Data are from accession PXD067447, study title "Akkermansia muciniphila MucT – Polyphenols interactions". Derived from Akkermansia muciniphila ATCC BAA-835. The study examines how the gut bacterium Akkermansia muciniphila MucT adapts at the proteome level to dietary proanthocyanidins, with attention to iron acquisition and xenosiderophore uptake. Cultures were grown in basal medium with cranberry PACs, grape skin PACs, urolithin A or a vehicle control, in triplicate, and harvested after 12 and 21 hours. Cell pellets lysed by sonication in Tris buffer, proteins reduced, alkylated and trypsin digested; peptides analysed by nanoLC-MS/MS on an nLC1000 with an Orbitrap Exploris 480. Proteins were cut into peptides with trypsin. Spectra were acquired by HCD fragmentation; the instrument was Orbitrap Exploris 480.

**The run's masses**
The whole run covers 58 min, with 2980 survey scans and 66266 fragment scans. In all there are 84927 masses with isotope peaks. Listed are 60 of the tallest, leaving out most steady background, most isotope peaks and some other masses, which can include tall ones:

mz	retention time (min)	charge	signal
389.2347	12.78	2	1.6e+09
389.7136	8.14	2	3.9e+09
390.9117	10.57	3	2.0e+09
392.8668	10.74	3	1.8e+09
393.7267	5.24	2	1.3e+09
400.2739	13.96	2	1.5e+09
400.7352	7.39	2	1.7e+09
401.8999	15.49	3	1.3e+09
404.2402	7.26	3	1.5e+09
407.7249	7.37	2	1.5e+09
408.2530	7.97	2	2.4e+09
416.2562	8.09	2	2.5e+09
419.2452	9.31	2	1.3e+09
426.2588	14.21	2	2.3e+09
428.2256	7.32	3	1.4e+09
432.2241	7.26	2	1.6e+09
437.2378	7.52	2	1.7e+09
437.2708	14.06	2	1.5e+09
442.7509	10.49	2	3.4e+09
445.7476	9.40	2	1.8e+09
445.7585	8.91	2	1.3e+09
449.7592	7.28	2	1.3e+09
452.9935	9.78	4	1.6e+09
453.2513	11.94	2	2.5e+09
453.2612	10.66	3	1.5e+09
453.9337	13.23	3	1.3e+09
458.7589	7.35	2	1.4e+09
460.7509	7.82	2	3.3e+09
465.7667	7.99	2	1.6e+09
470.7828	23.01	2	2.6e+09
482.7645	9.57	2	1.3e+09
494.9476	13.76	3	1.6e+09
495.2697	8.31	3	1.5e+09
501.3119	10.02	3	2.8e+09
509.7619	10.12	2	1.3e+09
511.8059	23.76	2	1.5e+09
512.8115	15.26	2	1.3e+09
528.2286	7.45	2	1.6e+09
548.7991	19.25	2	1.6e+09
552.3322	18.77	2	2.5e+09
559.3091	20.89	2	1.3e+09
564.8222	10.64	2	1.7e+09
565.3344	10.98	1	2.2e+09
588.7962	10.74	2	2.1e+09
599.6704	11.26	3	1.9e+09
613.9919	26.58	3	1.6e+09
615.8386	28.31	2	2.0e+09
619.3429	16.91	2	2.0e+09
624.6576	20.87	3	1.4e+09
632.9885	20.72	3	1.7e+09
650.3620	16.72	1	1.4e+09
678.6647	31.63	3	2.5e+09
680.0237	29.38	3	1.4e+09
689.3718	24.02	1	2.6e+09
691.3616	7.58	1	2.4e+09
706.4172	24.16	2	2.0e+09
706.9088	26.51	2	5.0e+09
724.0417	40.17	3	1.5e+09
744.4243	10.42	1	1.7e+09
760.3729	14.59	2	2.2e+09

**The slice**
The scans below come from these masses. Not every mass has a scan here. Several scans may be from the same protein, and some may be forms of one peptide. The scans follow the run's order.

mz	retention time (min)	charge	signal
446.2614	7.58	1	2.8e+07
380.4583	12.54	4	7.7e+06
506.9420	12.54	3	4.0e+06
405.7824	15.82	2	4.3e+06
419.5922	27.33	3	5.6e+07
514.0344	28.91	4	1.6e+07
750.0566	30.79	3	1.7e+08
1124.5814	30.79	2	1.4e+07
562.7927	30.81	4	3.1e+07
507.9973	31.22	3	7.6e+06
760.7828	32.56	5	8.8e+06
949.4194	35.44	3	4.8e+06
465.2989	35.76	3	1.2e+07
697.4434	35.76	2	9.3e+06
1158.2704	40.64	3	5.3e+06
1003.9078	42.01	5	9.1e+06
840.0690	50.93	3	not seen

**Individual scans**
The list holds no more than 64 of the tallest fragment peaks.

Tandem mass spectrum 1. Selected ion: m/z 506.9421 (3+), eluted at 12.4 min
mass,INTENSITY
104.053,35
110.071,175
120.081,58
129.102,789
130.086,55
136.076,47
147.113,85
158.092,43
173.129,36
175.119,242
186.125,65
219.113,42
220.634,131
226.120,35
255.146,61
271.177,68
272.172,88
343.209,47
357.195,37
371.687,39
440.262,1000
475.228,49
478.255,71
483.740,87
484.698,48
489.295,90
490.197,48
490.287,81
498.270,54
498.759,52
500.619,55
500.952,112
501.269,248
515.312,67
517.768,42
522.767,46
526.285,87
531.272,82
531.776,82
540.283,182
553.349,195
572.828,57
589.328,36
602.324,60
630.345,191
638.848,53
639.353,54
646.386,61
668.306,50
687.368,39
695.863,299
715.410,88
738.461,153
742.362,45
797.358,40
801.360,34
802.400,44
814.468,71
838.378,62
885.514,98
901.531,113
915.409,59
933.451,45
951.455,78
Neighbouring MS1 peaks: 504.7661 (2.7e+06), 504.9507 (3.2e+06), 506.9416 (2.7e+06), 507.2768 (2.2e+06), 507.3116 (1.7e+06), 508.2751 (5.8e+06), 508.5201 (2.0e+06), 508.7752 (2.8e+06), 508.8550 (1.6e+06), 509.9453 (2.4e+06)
Explained peaks: imm M (104.053) | imm Y (136.076) | y1-NH3 (158.092) | y1 (175.119) | internal-GK (186.125) | y4++ (220.634) | y2-NH3 (255.146) | y2 (272.172) | y3 (343.209) | y4 (440.262) | b8-NH3++ (475.228) | b8++ (483.740) | b4 (490.197) | precursor-NH3+++ (501.269) | y9++ (515.312) | b9-H2O++ (531.272) | b9-H2O++ M+1 (531.776) | b9++ (540.283) | y5 (553.349) | y10++ (572.828) | y11++ (630.345) | y12++ (695.863) | y7 (738.461) | b7 (838.378) | y8 (901.531)
Proposed peptide: KMDDKYGKLPAPR 99%

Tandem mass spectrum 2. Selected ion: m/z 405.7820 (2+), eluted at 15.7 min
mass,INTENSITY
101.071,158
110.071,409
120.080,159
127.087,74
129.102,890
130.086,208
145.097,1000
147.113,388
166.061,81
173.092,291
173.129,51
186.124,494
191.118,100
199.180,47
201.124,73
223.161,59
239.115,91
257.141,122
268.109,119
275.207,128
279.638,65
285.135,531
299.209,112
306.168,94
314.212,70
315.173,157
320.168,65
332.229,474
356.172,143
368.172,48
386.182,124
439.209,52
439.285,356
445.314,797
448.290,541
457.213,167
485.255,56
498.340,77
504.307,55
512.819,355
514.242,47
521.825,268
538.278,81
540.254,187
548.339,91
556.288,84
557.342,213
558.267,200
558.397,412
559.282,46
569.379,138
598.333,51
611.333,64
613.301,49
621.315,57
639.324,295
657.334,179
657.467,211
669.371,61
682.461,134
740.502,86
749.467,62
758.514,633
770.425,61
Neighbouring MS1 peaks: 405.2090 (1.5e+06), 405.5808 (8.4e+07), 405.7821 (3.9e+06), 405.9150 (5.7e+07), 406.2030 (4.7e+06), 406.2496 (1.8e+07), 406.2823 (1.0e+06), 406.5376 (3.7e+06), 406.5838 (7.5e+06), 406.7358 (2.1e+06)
Explained peaks: y4 (498.340) | y5 (569.379) | y6 (682.461)
Proposed peptide: KLAPLIR 90%
Likely also present: TAFHTVILGKK (3+), giving y1 (147.113) | b2 (173.092) | y2 (275.207) | y3 (332.229) | y4 (445.314) | b5 (558.267) | y5 (558.397) | b6 (657.334) | y6 (657.467) | y7 (758.514) | b7 (770.425)

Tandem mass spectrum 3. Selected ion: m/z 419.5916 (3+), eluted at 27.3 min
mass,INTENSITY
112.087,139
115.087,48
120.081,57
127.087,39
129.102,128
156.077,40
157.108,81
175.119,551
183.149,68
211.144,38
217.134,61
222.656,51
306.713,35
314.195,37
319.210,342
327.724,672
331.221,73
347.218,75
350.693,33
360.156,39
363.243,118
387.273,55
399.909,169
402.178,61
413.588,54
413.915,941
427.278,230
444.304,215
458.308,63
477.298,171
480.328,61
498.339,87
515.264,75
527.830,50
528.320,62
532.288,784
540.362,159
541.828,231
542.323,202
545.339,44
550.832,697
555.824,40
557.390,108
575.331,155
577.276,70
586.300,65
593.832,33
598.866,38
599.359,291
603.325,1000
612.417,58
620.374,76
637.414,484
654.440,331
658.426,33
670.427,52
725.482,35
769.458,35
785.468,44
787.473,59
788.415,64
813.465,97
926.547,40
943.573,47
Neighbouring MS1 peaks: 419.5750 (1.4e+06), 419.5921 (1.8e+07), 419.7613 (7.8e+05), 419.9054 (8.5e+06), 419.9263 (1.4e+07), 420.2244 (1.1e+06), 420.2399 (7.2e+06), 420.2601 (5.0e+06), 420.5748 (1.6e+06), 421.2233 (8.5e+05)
Explained peaks: imm R-NH3 (112.087) | imm F (120.081) | y1-H2O (157.108) | y1 (175.119) | internal-PI-CO (183.149) | internal-PI (211.144) | y3++ (222.656) | y2-NH3 (314.195) | y5-NH3++ (319.210) | y5++ (327.724) | y2 (331.221) | b6++ (350.693) | y6++ (363.243) | b3-NH3 (402.178) | precursor-H2O+++ (413.588) | precursor-NH3+++ (413.915) | y3-NH3 (427.278) | y3 (444.304) | y8++ (477.298) | internal-PILR (480.328) | b4-NH3 (515.264) | b4 (532.288) | y4-NH3 (540.362) | b9++ (541.828) | y9-NH3++ (542.323) | y9++ (550.832) | y4 (557.390) | a5 (575.331) | b5-NH3 (586.300) | b5 (603.325) | y5-NH3 (637.414) | y5 (654.440) | y6 (725.482) | a7 (785.468) | b7 (813.465) | b8 (926.547)
Proposed peptide: RFDLAPILRR 99%

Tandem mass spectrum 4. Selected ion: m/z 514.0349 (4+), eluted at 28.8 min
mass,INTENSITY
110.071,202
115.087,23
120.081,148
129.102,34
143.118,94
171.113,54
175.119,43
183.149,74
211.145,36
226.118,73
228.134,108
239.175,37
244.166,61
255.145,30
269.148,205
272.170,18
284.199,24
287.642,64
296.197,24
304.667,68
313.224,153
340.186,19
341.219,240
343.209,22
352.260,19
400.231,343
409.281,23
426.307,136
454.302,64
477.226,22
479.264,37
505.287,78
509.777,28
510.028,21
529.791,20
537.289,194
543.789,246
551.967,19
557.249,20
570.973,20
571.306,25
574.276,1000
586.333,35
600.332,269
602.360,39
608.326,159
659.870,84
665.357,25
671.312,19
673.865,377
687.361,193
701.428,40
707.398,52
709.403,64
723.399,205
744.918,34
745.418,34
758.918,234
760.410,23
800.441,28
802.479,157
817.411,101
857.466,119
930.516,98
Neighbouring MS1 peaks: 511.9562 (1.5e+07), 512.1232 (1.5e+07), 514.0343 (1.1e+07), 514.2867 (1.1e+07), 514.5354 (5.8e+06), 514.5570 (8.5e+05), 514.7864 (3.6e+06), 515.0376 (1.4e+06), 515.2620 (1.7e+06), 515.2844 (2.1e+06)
Explained peaks: imm H (110.071) | imm F (120.081) | internal-VA-CO (143.118) | internal-VA (171.113) | y1 (175.119) | internal-GAP (226.118) | y2-NH3 (255.145) | y5++ (269.148) | y2 (272.170) | y6++ (304.667) | y3 (343.209) | y4 (400.231) | b8++ (479.264) | precursor-NH3++++ (509.777) | precursor-NH3++++ M+1 (510.028) | y5 (537.289) | b9++ (543.789) | b14+++ (551.967) | b15+++ (570.973) | b15+++ M+1 (571.306) | b10++ (600.332) | y6 (608.326) | b11-NH3++ (665.357) | b11++ (673.865) | y7 (707.398) | b12++ (723.399) | b13++ (758.918)
Proposed peptide: RGPVREVYEIFVAHGAPR 99%

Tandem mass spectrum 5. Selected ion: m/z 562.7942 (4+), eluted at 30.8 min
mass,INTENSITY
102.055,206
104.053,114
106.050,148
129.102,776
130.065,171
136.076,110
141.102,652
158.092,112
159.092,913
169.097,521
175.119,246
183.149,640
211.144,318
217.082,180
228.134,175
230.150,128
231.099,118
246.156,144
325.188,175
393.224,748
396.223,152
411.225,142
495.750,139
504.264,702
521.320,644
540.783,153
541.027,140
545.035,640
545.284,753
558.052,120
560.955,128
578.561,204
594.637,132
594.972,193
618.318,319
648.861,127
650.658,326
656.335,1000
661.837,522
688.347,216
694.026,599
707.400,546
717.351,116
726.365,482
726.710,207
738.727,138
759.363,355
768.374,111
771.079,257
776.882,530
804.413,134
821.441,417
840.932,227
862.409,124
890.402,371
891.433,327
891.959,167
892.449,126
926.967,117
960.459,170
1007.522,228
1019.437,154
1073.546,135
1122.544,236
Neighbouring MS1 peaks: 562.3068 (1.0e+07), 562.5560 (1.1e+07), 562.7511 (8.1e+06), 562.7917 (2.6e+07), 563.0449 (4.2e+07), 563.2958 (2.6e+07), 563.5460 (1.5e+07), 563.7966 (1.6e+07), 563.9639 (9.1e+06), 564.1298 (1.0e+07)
Explained peaks: imm E (102.055) | imm Y (136.076) | y1-NH3 (158.092) | imm W (159.092) | y1 (175.119) | y6++ (411.225) | y7-NH3++ (495.750) | y7++ (504.264) | y9++ (618.318) | b6 (717.351) | y6-NH3 (804.413) | y6 (821.441) | y15-H2O++ (926.967) | y7 (1007.522)
Proposed peptide: TYLPQNPKAVEWIQQNYR 90%

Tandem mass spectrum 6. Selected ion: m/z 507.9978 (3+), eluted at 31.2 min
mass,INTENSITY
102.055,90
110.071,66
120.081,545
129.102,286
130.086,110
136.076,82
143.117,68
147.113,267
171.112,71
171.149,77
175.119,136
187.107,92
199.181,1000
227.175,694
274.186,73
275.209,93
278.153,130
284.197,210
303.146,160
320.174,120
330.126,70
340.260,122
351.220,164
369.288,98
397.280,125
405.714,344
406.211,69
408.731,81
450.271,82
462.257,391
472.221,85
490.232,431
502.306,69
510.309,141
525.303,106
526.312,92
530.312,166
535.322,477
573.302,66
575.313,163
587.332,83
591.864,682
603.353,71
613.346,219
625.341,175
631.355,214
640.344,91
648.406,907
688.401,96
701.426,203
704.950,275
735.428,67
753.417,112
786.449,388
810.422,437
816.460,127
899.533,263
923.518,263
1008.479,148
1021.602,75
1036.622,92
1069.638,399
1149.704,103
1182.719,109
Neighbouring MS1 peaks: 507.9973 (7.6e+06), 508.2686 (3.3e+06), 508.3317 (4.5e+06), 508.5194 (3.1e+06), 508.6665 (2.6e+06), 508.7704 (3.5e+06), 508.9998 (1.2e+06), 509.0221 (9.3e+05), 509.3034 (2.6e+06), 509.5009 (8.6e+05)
Explained peaks: imm E (102.055) | y1-H2O (129.102) | y1-NH3 (130.086) | internal-LG-CO (143.117) | y1 (147.113) | internal-LG (171.112) | a2 (199.181) | b2 (227.175) | y2 (275.209) | internal-LLG (284.197) | b3 (340.260) | internal-LLLG (397.280) | y7++ (450.271) | y9-H2O++ (526.312) | y9++ (535.322) | y10++ (591.864) | internal-PREEK (640.344) | y11++ (648.406) | y12++ (704.950) | y6 (786.449) | y7 (899.533) | y9 (1069.638) | y10 (1182.719)
Proposed peptide: ILLLGILPREEKK 99%

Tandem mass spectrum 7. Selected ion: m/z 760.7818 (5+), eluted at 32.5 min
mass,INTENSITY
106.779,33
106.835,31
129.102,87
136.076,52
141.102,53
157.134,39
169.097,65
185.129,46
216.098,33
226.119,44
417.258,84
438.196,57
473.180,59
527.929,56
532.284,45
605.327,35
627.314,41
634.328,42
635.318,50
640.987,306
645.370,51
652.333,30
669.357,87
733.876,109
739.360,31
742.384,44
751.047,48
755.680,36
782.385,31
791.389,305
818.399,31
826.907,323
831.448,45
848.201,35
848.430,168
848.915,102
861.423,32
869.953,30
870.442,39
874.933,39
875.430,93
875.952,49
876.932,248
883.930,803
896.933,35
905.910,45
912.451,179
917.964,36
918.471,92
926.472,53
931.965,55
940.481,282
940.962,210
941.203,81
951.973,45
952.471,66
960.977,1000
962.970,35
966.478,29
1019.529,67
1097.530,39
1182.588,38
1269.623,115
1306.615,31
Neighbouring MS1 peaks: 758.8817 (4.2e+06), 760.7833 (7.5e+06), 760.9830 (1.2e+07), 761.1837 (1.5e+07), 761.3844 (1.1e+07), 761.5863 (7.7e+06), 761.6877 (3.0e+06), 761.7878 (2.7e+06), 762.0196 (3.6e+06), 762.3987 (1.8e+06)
Explained peaks: -
Proposed peptide: no reliable match

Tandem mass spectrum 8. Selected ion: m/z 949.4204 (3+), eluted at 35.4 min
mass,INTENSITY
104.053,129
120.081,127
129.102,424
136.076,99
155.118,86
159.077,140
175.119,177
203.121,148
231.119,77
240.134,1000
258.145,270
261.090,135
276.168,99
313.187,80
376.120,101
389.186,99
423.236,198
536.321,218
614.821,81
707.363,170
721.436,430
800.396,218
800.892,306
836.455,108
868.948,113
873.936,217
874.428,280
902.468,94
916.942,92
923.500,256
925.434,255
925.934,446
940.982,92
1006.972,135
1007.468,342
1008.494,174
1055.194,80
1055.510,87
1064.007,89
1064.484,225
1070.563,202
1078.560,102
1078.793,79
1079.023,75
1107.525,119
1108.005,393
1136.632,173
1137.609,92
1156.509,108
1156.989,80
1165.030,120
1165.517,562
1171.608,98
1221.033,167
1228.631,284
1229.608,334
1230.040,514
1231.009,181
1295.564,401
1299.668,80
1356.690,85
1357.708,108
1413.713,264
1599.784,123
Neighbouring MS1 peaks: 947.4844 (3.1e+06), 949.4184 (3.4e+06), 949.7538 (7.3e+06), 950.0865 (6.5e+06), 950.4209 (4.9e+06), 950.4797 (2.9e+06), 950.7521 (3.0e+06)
Explained peaks: imm M (104.053) | imm F (120.081) | imm Y (136.076) | b2 (159.077) | y1 (175.119) | internal-VM-CO (203.121) | internal-VM (231.119) | b3-H2O (240.134) | b3 (258.145) | internal-ME (261.090) | y2 (276.168) | internal-MED (376.120) | b4 (389.186) | y3 (423.236) | y4 (536.321) | y11++ (614.821) | y14++ (707.363) | y6 (721.436) | y16++ (800.396) | y16++ M+1 (800.892) | y7 (836.455) | y17++ (873.936) | y8 (923.500) | y18++ (925.434) | y18++ M+1 (925.934) | y19++ (1006.972) | y9 (1070.563) | y22-NH3++ (1156.509) | y22++ (1165.030) | y10 (1171.608) | y23-NH3++ (1221.033) | y11 (1228.631) | y12 (1299.668) | y13 (1356.690) | y14 (1413.713) | y16 (1599.784)
Proposed peptide: GTVMEDSNYCFGEGGAGTFSDGKLFTR 99%

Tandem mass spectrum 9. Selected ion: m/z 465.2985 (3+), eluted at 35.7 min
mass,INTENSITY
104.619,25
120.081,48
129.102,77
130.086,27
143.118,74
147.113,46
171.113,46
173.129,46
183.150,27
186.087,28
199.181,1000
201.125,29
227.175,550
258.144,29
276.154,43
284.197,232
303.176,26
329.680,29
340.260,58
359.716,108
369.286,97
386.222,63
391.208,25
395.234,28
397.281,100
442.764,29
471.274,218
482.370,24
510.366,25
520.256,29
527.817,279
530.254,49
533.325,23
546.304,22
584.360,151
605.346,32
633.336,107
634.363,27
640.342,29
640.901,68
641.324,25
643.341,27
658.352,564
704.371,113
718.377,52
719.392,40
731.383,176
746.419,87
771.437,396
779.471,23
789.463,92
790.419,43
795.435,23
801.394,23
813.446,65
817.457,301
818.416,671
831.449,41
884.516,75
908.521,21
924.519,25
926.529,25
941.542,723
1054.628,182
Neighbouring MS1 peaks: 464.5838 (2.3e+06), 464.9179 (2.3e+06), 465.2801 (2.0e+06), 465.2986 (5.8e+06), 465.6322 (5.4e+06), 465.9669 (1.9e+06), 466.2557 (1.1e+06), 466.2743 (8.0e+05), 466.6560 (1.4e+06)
Against scan 6, this peptide measures about 128.10 Da lighter. Shared peaks include that scan's b2, b3 and y1. Shifted by that mass, divided by the ion's charge: scan 6's y6 to 658.352 (y5 here), y7 to 771.437 (y6 here), y7++ to 386.222 (y6++ here), y9 to 941.542 (y8 here), y9++ to 471.274 (y8++ here).
Explained peaks: y1-H2O (129.102) | y1-NH3 (130.086) | internal-LG-CO (143.118) | y1 (147.113) | internal-LG (171.113) | a2 (199.181) | b2 (227.175) | y2-H2O (258.144) | y2 (276.154) | internal-LLG (284.197) | y5++ (329.680) | b3 (340.260) | y6++ (386.222) | internal-LLLG (397.281) | y7++ (442.764) | y8++ (471.274) | a5 (482.370) | b5 (510.366) | y9++ (527.817) | y10++ (584.360) | y5-H2O (640.342) | y11++ (640.901) | y5-NH3 (641.324) | y5 (658.352) | y6 (771.437) | y7 (884.516) | y8-NH3 (924.519) | y8 (941.542) | y9 (1054.628)
Proposed peptide: ILLLGILPREEK 99%

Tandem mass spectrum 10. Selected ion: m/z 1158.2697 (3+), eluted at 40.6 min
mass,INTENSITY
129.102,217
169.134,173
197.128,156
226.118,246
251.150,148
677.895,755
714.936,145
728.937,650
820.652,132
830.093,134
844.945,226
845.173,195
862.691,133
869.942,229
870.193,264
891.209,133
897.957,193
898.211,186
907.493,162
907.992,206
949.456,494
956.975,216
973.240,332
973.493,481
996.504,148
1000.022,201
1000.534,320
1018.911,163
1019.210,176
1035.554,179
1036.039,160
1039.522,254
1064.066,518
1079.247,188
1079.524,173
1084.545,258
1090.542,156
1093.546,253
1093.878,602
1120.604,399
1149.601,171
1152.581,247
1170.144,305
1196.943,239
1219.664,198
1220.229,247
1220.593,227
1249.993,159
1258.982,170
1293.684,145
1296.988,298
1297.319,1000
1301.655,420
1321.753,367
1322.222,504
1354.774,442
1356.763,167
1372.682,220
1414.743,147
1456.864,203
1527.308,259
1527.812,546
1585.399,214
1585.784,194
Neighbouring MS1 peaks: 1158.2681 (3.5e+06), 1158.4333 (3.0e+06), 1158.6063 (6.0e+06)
Explained peaks: y1-H2O (129.102) | b18-NH3++ (956.975) | y18++ (973.493) | precursor-NH3+++ (1152.581) | y24++ (1293.684) | b12 (1301.655) | b13 (1414.743) | b14 (1527.812)
Proposed peptide: QLVEADKCGTQKLLDDATLAKADLEAQQESLK 60%

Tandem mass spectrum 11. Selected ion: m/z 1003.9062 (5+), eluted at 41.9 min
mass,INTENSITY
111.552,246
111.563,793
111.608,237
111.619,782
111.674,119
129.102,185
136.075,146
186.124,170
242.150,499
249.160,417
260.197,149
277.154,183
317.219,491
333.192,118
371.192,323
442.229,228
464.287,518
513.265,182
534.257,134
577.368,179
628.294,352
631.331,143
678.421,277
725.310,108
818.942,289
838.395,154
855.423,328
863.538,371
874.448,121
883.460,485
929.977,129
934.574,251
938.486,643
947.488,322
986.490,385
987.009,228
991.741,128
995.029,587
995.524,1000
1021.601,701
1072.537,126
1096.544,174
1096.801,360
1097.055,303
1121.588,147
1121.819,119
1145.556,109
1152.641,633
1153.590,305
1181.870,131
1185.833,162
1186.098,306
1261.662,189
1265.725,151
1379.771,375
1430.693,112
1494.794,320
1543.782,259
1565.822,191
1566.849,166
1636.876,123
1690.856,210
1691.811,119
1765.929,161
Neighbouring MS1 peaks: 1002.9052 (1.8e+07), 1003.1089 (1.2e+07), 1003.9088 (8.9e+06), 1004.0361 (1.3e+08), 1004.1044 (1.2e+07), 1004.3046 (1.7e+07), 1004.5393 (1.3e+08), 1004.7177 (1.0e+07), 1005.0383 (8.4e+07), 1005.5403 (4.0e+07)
Explained peaks: -
Proposed peptide: no peptide assigned
A peptide near this m/z would explain some peaks: LQEAADNLMSAGKTLFGKI (2+), giving b2 (242.150) | y2 (260.197) | y3 (317.219) | b3 (371.192) | b4 (442.229) | y4 (464.287) | b5 (513.265) | y5 (577.368) | b6 (628.294) | y6 (678.421) | b8 (855.423) | y8 (863.538) | y9 (934.574) | y10 (1021.601) | y11 (1152.641) | y12 (1265.725) | y13 (1379.771) | b14 (1430.693) | y14 (1494.794) | b15 (1543.782) | y16 (1636.876) | b16 (1690.856)

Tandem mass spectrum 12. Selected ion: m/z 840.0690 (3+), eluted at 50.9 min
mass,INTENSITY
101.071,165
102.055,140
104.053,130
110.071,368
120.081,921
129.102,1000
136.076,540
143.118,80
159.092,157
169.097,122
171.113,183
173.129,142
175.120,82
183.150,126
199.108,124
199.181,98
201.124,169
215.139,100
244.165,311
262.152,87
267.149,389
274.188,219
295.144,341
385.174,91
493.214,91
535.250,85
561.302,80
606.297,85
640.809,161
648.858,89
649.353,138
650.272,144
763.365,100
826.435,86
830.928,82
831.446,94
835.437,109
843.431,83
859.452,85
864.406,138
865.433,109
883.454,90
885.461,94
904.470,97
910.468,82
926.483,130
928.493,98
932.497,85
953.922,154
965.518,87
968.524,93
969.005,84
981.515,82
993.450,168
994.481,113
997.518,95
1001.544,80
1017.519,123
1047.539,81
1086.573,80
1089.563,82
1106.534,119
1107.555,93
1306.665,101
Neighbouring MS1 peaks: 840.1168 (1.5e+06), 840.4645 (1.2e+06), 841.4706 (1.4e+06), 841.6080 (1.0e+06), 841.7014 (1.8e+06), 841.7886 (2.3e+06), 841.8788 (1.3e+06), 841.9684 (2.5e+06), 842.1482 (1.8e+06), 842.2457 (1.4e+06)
Explained peaks: -
Proposed peptide: no reliable match

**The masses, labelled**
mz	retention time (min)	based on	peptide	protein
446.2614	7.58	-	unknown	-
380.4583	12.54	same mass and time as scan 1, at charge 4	KMDDKYGKLPAPR	Lipolytic protein G-D-S-L family (B2ULH8)
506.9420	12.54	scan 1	KMDDKYGKLPAPR	Lipolytic protein G-D-S-L family (B2ULH8)
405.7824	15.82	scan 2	KLAPLIR	Lipolytic protein G-D-S-L family (B2ULH8)
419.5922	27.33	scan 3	RFDLAPILRR	FAD dependent oxidoreductase (B2ULR7)
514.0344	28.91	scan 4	RGPVREVYEIFVAHGAPR	FAD dependent oxidoreductase (B2ULR7)
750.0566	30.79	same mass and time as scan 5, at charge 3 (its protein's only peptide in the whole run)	TYLPQNPKAVEWIQQNYR	Sel1 repeat family protein (A0A6N2VAS3) (rests on one peptide)
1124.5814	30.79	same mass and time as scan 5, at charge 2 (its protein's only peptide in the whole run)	TYLPQNPKAVEWIQQNYR	Sel1 repeat family protein (A0A6N2VAS3) (rests on one peptide)
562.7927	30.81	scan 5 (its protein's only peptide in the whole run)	TYLPQNPKAVEWIQQNYR	Sel1 repeat family protein (A0A6N2VAS3) (rests on one peptide)
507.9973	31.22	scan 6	ILLLGILPREEKK	Lipolytic protein G-D-S-L family (B2ULH8)
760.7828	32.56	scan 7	unknown	-
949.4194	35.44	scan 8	GTVMEDSNYCFGEGGAGTFSDGKLFTR	FAD dependent oxidoreductase (B2ULR7)
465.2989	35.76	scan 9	ILLLGILPREEK	Lipolytic protein G-D-S-L family (B2ULH8)
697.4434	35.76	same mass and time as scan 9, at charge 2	ILLLGILPREEK	Lipolytic protein G-D-S-L family (B2ULH8)
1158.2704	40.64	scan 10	QLVEADKCGTQKLLDDATLAKADLEAQQESLK (uncertain)	-
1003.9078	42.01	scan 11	unknown	-
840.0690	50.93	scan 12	unknown	-

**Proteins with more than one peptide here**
- Scans 1, 2, 6 and 9: 4 peptides of Lipolytic protein G-D-S-L family (Amuc_1544, B2ULH8). These scans cover residues 169-187 and 248-260 of its 260 residues.
- Scans 3, 4 and 8: 3 peptides of FAD dependent oxidoreductase (Amuc_0116, B2ULR7). These scans cover residues 126-162 and 166-183 of its 530 residues.